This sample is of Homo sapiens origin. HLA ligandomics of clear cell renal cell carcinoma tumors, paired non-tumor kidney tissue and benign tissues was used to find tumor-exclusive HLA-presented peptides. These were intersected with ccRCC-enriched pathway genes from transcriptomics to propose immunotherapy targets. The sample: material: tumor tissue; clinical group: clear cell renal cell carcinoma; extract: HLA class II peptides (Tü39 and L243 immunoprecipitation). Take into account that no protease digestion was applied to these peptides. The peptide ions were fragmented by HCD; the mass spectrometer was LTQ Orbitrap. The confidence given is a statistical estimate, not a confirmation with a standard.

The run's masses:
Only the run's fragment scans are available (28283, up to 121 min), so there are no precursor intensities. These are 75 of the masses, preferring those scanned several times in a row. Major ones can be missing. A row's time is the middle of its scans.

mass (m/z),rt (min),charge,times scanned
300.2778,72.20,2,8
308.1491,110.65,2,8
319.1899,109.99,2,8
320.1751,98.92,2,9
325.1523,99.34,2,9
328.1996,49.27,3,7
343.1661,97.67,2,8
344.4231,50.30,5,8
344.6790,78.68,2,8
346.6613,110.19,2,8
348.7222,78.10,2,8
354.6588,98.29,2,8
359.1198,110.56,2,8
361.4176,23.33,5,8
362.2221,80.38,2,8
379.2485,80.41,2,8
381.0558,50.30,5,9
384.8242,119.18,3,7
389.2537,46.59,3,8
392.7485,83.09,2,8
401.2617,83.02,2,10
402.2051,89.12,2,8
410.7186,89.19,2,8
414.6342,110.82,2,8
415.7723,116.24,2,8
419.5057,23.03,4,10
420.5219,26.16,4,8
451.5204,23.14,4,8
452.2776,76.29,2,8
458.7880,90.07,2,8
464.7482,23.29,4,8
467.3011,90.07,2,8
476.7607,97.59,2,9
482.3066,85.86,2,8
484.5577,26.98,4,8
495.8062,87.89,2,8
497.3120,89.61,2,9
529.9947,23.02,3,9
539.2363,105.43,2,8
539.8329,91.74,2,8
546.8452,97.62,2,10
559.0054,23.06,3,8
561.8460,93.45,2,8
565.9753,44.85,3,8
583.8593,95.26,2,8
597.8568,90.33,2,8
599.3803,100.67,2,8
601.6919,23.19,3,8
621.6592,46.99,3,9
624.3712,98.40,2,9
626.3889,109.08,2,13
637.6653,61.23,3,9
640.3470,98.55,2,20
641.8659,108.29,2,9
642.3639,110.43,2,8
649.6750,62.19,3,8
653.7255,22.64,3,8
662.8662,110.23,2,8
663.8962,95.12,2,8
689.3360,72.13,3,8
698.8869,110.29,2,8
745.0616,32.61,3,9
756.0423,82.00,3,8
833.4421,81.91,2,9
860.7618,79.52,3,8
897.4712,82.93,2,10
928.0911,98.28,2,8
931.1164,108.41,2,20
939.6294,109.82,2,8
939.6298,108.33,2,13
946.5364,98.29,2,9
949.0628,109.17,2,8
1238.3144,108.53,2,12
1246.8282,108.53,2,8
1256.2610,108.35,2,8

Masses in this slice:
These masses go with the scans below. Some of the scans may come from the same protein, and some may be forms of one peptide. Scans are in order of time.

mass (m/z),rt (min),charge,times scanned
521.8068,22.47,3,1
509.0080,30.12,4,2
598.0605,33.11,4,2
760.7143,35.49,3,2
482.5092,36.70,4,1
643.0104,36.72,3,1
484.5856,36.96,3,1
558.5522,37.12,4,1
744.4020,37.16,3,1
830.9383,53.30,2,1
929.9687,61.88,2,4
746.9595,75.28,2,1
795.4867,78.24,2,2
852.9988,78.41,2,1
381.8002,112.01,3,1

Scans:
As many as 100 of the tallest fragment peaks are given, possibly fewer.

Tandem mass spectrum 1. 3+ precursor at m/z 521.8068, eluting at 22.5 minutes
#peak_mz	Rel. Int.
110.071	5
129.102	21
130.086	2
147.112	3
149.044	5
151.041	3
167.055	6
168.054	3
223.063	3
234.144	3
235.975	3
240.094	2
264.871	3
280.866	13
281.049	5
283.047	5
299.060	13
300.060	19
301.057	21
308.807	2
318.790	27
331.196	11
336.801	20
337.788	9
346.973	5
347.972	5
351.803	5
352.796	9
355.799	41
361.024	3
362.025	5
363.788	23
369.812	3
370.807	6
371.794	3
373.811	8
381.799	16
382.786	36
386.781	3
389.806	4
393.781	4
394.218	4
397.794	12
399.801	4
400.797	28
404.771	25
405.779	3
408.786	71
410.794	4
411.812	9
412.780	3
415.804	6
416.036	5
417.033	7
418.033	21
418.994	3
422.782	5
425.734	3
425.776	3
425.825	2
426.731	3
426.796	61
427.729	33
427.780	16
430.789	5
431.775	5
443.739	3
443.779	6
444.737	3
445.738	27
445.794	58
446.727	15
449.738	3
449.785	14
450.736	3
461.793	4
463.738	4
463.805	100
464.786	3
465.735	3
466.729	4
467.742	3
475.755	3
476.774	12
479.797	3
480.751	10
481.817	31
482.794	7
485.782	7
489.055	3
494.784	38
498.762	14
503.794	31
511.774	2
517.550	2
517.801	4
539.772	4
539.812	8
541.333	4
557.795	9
Shortlist: not identified

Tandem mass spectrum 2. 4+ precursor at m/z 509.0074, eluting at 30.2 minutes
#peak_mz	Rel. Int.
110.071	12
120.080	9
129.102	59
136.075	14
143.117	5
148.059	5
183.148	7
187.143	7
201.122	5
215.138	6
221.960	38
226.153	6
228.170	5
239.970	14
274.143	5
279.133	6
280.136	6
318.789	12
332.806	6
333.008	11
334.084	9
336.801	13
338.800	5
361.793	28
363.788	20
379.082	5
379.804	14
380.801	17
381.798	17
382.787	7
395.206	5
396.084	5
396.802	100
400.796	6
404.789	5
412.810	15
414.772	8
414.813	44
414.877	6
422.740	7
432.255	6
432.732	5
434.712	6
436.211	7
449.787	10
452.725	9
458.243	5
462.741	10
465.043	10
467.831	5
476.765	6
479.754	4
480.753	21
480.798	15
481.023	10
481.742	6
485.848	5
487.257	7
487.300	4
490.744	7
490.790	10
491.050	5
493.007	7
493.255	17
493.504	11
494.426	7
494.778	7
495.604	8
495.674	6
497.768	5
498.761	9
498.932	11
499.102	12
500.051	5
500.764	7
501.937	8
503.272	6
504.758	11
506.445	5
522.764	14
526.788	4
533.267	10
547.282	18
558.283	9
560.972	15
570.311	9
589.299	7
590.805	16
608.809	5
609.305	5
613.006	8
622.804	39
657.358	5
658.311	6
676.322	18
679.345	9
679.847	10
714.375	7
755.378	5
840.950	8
Shortlist:
* VRQVREM(ox)EAELEDERK	highly likely
Peaks accounted for:
ion	m/z
b2-17^2	120.08
y1-18	129.10
y4^2	274.14
y6^2	395.21
y3	432.26
b7^2	458.24
precursor-64^4	493.01
b8^2	522.76
y4	547.28
b9^2	558.28
b10^2	622.80
y5-18	658.31
y5	676.32
b11^2	679.35
b11^2 M+1	679.85

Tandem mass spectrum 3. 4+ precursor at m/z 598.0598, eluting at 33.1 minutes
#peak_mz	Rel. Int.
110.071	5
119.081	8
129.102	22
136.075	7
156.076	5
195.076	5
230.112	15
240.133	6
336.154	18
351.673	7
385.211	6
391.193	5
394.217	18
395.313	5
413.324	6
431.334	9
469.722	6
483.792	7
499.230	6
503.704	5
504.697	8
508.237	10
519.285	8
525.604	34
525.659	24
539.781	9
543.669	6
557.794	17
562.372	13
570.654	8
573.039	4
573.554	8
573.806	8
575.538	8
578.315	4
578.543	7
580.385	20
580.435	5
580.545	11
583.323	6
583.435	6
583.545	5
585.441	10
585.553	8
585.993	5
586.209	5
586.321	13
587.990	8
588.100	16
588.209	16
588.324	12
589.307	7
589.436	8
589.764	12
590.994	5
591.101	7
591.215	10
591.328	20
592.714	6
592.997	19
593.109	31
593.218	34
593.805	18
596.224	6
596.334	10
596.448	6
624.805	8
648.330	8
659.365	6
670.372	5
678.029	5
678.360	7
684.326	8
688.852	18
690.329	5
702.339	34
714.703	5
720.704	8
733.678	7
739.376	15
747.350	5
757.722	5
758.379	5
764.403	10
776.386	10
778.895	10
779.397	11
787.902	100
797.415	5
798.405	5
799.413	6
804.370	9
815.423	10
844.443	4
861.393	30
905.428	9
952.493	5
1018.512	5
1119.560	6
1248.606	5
Shortlist:
* TQEKNTLPTKETIEQEKRSE	almost certain
Peaks accounted for:
ion	m/z
b2	230.11
b6^2	351.67
y3	391.19
y4	519.29
y13^3	525.60
precursor-17^4	593.81
y10^2	624.81
y5	648.33
internal PTKETI	670.37
b6-18	684.33
y11^2	688.85
b6	702.34
y18^3	720.70
y12^2	739.38
y6-18	758.38
y6	776.39
y13-18^2	778.90
y13-18^2 M+1	779.40
y13^2	787.90
b7-18	797.42
b7	815.42
y14^2	844.44
y7	905.43
y8	1018.51
y9	1119.56
y10	1248.61

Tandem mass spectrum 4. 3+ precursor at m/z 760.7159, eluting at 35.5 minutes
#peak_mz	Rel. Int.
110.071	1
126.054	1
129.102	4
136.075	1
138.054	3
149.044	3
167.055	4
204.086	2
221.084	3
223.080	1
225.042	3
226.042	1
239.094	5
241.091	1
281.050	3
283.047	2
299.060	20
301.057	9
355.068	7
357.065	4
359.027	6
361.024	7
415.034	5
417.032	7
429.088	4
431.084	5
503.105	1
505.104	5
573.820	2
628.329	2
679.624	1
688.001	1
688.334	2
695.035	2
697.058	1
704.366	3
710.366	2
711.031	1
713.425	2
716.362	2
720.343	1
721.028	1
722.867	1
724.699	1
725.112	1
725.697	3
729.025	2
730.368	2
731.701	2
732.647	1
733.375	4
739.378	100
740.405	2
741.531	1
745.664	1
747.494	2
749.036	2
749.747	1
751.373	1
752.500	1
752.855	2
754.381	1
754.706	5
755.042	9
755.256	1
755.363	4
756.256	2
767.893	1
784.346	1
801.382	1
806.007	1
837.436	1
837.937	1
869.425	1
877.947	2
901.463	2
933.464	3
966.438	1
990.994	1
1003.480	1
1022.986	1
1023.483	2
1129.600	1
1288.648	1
Shortlist:
* GSNRGASQAGM(ox)TGYGRPRQIIS	about even
Peaks accounted for:
ion	m/z
imm Y	136.08
b3-18	241.09
y10^2	573.82
y6	713.43
precursor-64^3	739.38
precursor-18^3	754.71
precursor-17^3	755.04
b16^2	784.35
y16-64^2	837.44
y16-64^2 M+1	837.94
y16^2	869.43
y18-64^2	901.46
y18^2	933.46
b19-17^2	966.44
b20-17^2	1022.99
b20-17^2 M+1	1023.48
y10-17	1129.60

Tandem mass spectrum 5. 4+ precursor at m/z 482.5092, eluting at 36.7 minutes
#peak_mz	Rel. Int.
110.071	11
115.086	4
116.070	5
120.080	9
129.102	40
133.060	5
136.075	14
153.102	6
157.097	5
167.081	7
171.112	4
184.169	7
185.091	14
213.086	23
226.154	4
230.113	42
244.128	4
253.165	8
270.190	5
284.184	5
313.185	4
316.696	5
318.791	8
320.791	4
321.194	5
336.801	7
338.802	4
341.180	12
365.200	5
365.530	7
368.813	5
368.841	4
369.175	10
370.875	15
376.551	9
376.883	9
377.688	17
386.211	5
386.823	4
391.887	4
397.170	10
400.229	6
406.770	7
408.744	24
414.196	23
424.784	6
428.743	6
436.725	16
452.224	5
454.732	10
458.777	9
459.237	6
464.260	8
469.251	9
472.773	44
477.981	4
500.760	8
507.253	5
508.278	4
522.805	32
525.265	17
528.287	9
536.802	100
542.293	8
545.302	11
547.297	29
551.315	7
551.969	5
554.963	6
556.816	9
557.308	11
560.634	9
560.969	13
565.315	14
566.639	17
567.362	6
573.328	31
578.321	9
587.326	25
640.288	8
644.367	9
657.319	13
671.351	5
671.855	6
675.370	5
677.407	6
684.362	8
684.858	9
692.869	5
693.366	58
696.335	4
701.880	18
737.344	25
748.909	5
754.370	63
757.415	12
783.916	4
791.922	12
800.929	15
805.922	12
Shortlist:
* LRYNIRQQTPDKPSPN	almost certain
Peaks accounted for:
ion	m/z
y1	133.06
imm Y	136.08
internal PS-28	157.10
internal PS-18	167.08
internal PS	185.09
y2-17	213.09
internal KP	226.15
y2	230.11
internal DK	244.13
b2-17	253.17
b2	270.19
internal KPS	313.19
internal PDK	341.18
y7-17^2	369.18
y7^2	377.69
b9^3	391.89
y4-17	397.17
b6-17^2	400.23
b6^2	408.74
y4	414.20
b7-17^2	464.26
b7^2	472.77
y5-17	525.27
b8-17^2	528.29
b8^2	536.80
y5	542.29
b4	547.30
b14^3	566.64
b9-18^2	578.32
b9^2	587.33
y6-17	640.29
y6	657.32
b11-18^2	684.36
b11-17^2	684.86
b11^2	693.37
y7-17	737.34
y7	754.37
b12^2	757.42

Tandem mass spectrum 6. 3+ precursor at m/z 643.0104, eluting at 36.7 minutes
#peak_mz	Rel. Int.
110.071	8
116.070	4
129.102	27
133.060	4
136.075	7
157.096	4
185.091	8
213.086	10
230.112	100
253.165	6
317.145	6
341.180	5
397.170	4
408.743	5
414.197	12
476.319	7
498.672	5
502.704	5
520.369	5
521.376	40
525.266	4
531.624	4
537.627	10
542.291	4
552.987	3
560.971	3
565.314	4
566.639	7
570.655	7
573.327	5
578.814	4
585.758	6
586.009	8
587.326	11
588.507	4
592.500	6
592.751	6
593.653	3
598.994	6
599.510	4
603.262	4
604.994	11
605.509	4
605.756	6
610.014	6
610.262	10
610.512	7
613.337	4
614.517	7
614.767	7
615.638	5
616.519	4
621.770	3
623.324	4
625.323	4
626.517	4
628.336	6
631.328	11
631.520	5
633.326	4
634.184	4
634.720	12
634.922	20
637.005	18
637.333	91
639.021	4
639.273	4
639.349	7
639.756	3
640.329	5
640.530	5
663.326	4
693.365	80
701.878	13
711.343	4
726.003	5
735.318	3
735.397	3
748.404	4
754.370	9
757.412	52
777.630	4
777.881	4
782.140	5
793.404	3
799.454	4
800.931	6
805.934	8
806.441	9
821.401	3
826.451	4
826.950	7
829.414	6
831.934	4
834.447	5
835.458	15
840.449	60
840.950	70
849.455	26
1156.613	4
The same neutral mass as scan 5, in a different charge state and at about the same time. The peaks in common include scan 5's b9^2, b11^2, b12^2, y1, y2, y4, y5 and y7.
Shortlist:
* LRYNIRQQTPDKPSPN	almost certain
Peaks accounted for:
ion	m/z
y1	133.06
imm Y	136.08
internal PS-28	157.10
internal PS	185.09
y2-17	213.09
y2	230.11
b2-17	253.17
y3	317.15
internal PDK	341.18
y4-17	397.17
b6^2	408.74
y4	414.20
y5-17	525.27
y5	542.29
b9-17^2	578.81
b9^2	587.33
precursor-18^3	637.01
precursor-17^3	637.33
b11^2	693.37
b12-18^2	748.40
y7	754.37
b12^2	757.41
b6-17	799.45
b13^2	805.93
b13^2 M+1	806.44
y14^2	829.41
b14-18^2	840.45
b14-18^2 M+1	840.95
b14^2	849.46
b9-17	1156.61

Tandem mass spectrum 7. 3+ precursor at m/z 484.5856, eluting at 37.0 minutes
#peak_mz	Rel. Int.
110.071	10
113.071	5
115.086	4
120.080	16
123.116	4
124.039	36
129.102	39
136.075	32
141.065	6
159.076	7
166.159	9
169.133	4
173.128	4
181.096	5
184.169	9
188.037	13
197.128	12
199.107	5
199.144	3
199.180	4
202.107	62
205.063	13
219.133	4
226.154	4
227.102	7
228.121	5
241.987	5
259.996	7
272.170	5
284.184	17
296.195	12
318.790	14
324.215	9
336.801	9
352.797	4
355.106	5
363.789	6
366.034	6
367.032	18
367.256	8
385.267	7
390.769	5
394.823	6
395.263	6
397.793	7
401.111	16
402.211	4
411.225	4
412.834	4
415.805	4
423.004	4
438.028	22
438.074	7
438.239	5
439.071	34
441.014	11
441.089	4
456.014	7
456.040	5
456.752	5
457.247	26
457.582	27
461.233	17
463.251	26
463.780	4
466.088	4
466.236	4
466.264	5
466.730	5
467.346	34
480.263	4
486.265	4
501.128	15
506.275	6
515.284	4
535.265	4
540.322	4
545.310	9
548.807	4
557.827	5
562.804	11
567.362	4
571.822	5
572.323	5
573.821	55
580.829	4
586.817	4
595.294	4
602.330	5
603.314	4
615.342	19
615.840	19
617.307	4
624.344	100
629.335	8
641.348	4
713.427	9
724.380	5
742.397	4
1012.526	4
Shortlist:
* GM(ox)TGYGRPRQIIS	almost certain
Peaks accounted for:
ion	m/z
imm Y	136.08
b2-64	141.07
b2	205.06
y2	219.13
precursor-64^3	463.25
y8^2	463.78
y9^2	545.31
y10^2	573.82
y11-18^2	615.34
y11-18^2 M+1	615.84
b11^2	617.31
y11^2	624.34
y6	713.43

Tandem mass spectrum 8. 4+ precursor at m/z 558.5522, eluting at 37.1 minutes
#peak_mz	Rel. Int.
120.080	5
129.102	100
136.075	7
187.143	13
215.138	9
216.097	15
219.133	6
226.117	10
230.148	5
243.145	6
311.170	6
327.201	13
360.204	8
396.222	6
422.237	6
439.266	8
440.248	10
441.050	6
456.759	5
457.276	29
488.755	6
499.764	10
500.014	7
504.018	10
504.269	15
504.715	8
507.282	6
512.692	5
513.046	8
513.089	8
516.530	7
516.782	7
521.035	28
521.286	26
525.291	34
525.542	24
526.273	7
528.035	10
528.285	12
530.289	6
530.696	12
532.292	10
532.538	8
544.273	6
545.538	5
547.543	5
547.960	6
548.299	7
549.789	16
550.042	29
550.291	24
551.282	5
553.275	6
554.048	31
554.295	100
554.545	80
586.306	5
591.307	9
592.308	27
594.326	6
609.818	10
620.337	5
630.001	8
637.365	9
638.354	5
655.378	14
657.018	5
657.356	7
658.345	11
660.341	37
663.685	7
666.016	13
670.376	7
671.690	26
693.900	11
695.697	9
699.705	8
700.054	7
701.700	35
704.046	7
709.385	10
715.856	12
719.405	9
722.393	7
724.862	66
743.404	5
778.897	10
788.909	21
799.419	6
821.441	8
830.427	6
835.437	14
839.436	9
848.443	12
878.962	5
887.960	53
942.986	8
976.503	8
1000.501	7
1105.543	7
Shortlist:
* KNTLPTKETIEQEKRSEIS	almost certain
Peaks accounted for:
ion	m/z
internal TL-28	187.14
internal TL	215.14
internal NT	216.10
y2	219.13
b2-17	226.12
internal TK	230.15
b2	243.15
internal PTK	327.20
y6^2	360.20
b4-18	439.27
b4-17	440.25
b8^2	456.76
b4	457.28
y8^2	488.76
b9^2	507.28
y13^3	526.27
y9-18^2	544.27
y9^2	553.28
precursor-18^4	554.05
precursor-17^4	554.30
precursor-17^4 M+1	554.55
y5	591.31
y15^3	592.31
y10^2	609.82
y16^3	630.00
b6-18	637.37
b6-17	638.35
b6	655.38
y11^2	660.34
y17^3	663.69
internal PTKETI	670.38
b17^3	671.69
y18^3	701.70
b18^3	709.39
y12-18^2	715.86
y6	719.41
y12^2	724.86
y13^2	788.91
y7-18	830.43
y14^2	839.44
y7	848.44
y15-18^2	878.96
y15^2	887.96
y8	976.50
y9	1105.54

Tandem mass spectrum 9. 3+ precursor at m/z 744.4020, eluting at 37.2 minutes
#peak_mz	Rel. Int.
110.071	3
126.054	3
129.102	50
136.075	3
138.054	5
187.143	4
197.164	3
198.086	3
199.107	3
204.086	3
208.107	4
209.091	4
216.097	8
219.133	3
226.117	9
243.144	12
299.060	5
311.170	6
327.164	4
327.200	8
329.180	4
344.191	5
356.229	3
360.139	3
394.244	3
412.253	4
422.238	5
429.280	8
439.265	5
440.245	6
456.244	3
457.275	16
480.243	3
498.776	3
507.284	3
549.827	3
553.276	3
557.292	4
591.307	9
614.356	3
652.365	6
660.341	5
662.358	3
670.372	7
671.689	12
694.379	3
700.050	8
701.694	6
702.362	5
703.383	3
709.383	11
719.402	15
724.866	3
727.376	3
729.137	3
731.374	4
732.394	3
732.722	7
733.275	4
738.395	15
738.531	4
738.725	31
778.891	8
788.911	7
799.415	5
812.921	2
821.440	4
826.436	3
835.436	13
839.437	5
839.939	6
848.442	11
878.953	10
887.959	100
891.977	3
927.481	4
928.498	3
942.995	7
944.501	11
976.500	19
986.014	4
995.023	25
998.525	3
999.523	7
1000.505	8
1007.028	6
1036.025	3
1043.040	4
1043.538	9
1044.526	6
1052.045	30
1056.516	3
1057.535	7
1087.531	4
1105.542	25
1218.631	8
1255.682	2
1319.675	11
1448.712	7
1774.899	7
The same neutral mass as scan 8, at another charge and at about the same time. The peaks in common include scan 8's y8, y9, y9^2, y11^2, y12^2, y13^2, y14^2 and y15^2.
Shortlist:
* KNTLPTKETIEQEKRSEIS	almost certain
Peaks accounted for:
ion	m/z
internal NT-18	198.09
internal PT	199.11
internal NT	216.10
y2	219.13
b2-17	226.12
b2	243.14
internal NTL-18	311.17
b3-17	327.16
internal PTK	327.20
internal NTL	329.18
b3	344.19
a4	429.28
b4-18	439.27
b4-17	440.25
internal PTKE	456.24
b4	457.28
y8-17^2	480.24
b9^2	507.28
y9^2	553.28
internal PTKET	557.29
y5	591.31
y11^2	660.34
internal PTKETI	670.37
y6	719.40
y12^2	724.87
precursor-18^3	738.40
precursor-17^3	738.73
y13^2	788.91
y14^2	839.44
y14^2 M+1	839.94
y7	848.44
y15-18^2	878.95
y15^2	887.96
y16^2	944.50
y8	976.50
y17-18^2	986.01
y17^2	995.02
b17-17^2	998.53
b17^2	1007.03
y18-18^2	1043.04
y18-17^2	1043.54
y18^2	1052.05
y9-18	1087.53
y9	1105.54
y10	1218.63
b11	1255.68
y11	1319.68
y12	1448.71
y15	1774.90

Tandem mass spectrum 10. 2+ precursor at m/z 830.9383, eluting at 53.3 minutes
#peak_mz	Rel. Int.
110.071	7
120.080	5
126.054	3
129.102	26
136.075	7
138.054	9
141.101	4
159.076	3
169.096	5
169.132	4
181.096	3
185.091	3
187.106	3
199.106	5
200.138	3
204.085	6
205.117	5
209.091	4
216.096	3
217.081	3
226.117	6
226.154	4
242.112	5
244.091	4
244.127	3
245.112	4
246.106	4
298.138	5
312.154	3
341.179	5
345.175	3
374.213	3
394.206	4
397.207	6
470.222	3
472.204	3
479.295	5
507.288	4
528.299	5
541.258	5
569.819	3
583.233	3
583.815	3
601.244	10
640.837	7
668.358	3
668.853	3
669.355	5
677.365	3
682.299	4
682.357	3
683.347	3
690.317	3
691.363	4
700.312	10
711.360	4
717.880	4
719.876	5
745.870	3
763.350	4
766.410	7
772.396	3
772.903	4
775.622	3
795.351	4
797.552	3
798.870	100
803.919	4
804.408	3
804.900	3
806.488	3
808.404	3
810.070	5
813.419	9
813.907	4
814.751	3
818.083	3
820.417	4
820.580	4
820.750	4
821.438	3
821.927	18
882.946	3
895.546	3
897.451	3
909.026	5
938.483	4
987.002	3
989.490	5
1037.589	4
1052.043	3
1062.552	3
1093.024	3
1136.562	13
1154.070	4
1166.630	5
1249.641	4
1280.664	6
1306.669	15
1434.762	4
Shortlist:
* EPKGIFRINENTGSV	almost certain
Peaks accounted for:
ion	m/z
imm F	120.08
y2-18	187.11
a2	199.11
y2	205.12
b2-18	209.09
y3-18	244.13
internal TGS	246.11
y4-18	345.18
b4-18	394.21
b5-18	507.29
b9^2	528.30
b10-18^2	583.82
b11-18^2	640.84
b12-18^2	691.36
y13^2	717.88
b13-18^2	719.88
y14^2	766.41
b14^2	772.40
b14^2 M+1	772.90
precursor-18^2	821.93
y9	989.49
b9-18	1037.59
y10	1136.56
b10-18	1166.63
y11	1249.64
b11-18	1280.66
y12	1306.67
y13	1434.76

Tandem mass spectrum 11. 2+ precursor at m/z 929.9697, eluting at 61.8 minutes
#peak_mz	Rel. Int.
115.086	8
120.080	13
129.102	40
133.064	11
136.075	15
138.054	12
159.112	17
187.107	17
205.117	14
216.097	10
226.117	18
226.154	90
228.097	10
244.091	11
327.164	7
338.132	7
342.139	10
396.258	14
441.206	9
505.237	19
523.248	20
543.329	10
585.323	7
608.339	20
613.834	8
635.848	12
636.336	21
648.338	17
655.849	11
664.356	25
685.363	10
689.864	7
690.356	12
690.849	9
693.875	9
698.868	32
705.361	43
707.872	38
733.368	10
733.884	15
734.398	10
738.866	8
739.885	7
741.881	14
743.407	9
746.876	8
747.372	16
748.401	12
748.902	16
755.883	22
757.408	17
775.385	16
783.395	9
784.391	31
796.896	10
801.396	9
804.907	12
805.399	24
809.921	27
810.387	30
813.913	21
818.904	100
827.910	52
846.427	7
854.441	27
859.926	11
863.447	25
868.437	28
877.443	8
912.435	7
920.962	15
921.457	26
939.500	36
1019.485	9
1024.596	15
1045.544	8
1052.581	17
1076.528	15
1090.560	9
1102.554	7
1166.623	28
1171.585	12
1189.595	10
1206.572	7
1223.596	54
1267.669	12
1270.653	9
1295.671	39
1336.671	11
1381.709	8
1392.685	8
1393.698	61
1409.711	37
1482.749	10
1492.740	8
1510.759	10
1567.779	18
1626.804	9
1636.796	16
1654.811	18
Shortlist:
* (pyro)-QEPKGIFRINENTGSVS	almost certain
Peaks accounted for:
ion	m/z
imm F	120.08
y2-18	187.11
y2	205.12
internal NT	216.10
internal PK	226.15
internal NE	244.09
b3	338.13
internal PKGI	396.26
b5-18	505.24
b5	523.25
internal PKGIF	543.33
a6	608.34
b6	636.34
b11^2	648.34
b12^2	705.36
b13-18^2	746.88
b13-17^2	747.37
b13^2	755.88
b14-18^2	775.39
b7	783.40
b14^2	784.39
y15^2	809.92
b15-18^2	818.90
b15^2	827.91
b16-18^2	868.44
b16^2	877.44
precursor-18^2	920.96
precursor-17^2	921.46
b8	939.50
b9	1052.58
y10	1076.53
b10	1166.62
y11-17	1206.57
y11	1223.60
a11	1267.67
b11	1295.67
y12	1336.67
a12	1381.71
b12-17	1392.69
y13	1393.70
b12	1409.71
b13-18	1492.74
b13	1510.76
b14	1567.78
b15-18	1636.80
b15	1654.81

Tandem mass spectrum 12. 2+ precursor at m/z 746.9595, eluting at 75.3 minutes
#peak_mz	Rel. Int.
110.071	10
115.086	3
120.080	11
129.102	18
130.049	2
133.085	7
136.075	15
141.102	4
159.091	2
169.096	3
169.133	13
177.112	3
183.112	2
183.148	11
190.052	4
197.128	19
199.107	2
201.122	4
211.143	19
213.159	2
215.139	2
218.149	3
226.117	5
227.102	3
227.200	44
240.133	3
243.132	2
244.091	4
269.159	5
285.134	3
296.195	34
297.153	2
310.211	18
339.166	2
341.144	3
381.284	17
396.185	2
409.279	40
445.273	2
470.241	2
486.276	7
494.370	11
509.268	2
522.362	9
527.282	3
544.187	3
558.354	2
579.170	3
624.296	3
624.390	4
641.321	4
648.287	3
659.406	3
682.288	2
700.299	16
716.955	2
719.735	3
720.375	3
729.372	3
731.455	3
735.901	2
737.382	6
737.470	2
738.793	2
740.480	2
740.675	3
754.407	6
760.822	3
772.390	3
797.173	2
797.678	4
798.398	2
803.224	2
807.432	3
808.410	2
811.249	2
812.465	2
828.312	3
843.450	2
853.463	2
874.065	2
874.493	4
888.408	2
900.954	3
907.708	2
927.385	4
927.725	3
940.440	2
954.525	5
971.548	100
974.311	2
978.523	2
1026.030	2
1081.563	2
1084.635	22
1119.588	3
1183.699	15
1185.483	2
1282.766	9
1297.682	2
Shortlist:
* LPVVLPQSTLNLAK	almost certain
Peaks accounted for:
ion	m/z
y1-18	129.10
a2	183.15
y2-17	201.12
b2	211.14
y2	218.15
internal PVV	296.20
b3	310.21
a4	381.28
b4	409.28
y4	445.27
y9^2	486.28
a5	494.37
b5	522.36
internal PQSTL	527.28
y5	558.35
internal PQSTLN	641.32
y6	659.41
y8	874.49
y9-17	954.53
y9	971.55
y10	1084.64
y11	1183.70
y12	1282.77

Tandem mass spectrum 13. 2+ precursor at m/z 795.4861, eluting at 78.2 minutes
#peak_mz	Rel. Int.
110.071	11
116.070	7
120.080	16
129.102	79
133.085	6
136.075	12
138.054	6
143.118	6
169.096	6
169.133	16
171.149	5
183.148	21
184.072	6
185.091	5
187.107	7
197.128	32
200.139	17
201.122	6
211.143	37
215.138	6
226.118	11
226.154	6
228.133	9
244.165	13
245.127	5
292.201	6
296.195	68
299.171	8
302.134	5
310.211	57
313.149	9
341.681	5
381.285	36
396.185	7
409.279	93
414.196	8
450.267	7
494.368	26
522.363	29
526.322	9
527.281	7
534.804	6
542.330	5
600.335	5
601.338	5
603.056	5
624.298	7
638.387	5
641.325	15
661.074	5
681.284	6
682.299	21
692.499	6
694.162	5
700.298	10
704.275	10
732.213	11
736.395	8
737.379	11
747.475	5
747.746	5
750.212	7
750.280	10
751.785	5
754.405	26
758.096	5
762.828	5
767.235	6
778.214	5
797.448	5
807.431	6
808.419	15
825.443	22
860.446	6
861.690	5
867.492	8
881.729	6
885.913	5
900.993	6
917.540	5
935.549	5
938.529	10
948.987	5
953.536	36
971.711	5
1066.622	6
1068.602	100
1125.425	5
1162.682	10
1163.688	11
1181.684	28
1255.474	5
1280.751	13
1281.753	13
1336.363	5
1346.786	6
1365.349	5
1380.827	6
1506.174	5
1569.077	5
Compared with scan 12, the neutral mass is about 97.05 Da heavier. Shared peaks include that scan's b2, b3, b4 and b5. Shifted by that mass, divided by the ion's charge: that scan's y4 to 542.33 (y5 here), y9 to 1068.60 (y10 here), y9^2 to 534.80 (y10^2 here), y10 to 1181.68 (y11 here), y11 to 1280.75 (y12 here).
Shortlist:
* LPVVLPQSTLNLAKP	almost certain
Peaks accounted for:
ion	m/z
y1	116.07
a2	183.15
b2	211.14
y2-18	226.15
y2	244.17
b3-18	292.20
internal PVV	296.20
internal NLA	299.17
b3	310.21
internal PQS	313.15
a4	381.29
b4	409.28
internal PQST	414.20
a5	494.37
b5	522.36
internal PQSTL	527.28
y10^2	534.80
y5	542.33
y6-17	638.39
internal PQSTLN	641.33
b7	747.48
b9-18	917.54
b9	935.55
y9-18	953.54
y10	1068.60
b11	1162.68
b11 M+1	1163.69
y11	1181.68
y12	1280.75
y12 M+1	1281.75
b13	1346.79

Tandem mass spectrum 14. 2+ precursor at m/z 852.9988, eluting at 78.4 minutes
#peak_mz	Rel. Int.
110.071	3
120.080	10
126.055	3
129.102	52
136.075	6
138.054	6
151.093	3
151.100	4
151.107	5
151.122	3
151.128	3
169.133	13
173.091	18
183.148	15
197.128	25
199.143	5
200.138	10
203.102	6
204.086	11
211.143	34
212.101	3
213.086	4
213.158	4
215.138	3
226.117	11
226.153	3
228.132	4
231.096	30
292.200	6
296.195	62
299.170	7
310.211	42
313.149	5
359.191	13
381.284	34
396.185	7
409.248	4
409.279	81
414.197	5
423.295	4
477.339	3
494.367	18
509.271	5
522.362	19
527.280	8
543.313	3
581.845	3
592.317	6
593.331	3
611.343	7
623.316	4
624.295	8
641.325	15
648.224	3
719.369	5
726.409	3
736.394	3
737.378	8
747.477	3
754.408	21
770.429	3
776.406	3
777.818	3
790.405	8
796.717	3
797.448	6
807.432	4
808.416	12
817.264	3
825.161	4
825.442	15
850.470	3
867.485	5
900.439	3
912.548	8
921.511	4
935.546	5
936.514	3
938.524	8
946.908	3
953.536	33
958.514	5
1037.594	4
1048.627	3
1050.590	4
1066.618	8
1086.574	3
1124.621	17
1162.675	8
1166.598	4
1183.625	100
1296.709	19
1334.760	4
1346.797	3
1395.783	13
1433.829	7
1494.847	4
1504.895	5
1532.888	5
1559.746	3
Compared with scan 13, this peptide measures about 115.03 Da heavier. Shared peaks include scan 13's b2, b3, b4, b5, b7, b9, b11 and b13. Moved by the same mass, divided by the ion's charge: scan 13's y1 to 231.10 (y2 here), y2 to 359.19 (y3 here), y10 to 1183.63 (y11 here), y10^2 to 592.32 (y11^2 here), y11 to 1296.71 (y12 here).
Shortlist:
* LPVVLPQSTLNLAKPD	almost certain
Peaks accounted for:
ion	m/z
a2	183.15
b2	211.14
y2-18	213.09
y2	231.10
b3-18	292.20
internal PVV	296.20
internal NLA	299.17
b3	310.21
internal PQS	313.15
y3	359.19
a4	381.28
b4	409.28
internal PQST	414.20
a5	494.37
b5	522.36
internal PQSTL	527.28
y5	543.31
y11^2	592.32
internal PQSTLN	641.33
b7	747.48
b9	935.55
y9	958.51
b10	1048.63
y10	1086.57
b11	1162.68
y11-17	1166.60
y11	1183.63
y12	1296.71
b13	1346.80
y13	1395.78
y14	1494.85

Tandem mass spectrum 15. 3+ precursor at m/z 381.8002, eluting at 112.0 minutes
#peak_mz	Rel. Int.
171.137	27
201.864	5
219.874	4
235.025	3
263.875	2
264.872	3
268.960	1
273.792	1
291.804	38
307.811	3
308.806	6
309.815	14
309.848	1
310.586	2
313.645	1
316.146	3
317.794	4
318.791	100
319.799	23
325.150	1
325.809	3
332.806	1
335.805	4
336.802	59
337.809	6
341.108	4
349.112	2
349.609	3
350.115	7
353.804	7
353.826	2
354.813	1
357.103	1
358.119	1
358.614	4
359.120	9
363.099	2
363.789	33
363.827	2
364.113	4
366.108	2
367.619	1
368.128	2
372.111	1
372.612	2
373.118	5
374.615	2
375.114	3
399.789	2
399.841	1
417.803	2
Shortlist: not identified

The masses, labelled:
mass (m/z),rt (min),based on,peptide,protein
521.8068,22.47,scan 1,not assigned,-
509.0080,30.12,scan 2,VRQVREM(ox)EAELEDERK,MYH9
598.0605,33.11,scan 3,TQEKNTLPTKETIEQEKRSE,TMSB10
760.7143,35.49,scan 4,GSNRGASQAGM(ox)TGYGRPRQIIS (uncertain),"TAGLN, if the peptide is right"
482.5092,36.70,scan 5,LRYNIRQQTPDKPSPN,CDH13
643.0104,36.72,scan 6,LRYNIRQQTPDKPSPN,CDH13
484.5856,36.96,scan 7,GM(ox)TGYGRPRQIIS,TAGLN
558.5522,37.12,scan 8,KNTLPTKETIEQEKRSEIS,TMSB10
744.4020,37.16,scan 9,KNTLPTKETIEQEKRSEIS,TMSB10
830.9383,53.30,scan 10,EPKGIFRINENTGSV,CDH13
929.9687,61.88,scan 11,(pyro)-QEPKGIFRINENTGSVS,CDH13
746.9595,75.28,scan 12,LPVVLPQSTLNLAK,PRSS23
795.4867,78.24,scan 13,LPVVLPQSTLNLAKP,PRSS23
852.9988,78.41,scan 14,LPVVLPQSTLNLAKPD,PRSS23
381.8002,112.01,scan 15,not assigned,-

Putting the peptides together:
- Scans 3, 8 and 9: 2 peptides of Thymosin beta-10 (TMSB10, P63313). These scans cover residues 23-44 of its 44 residues.
- Scans 5, 6, 10 and 11: 3 peptides of Cadherin-13 (CDH13, P55290). These scans cover residues 182-198 and 282-297 of its 713 residues.
- Scans 12, 13 and 14: 3 peptides of Serine protease 23 (PRSS23, O95084). These scans cover residues 37-52 of its 383 residues.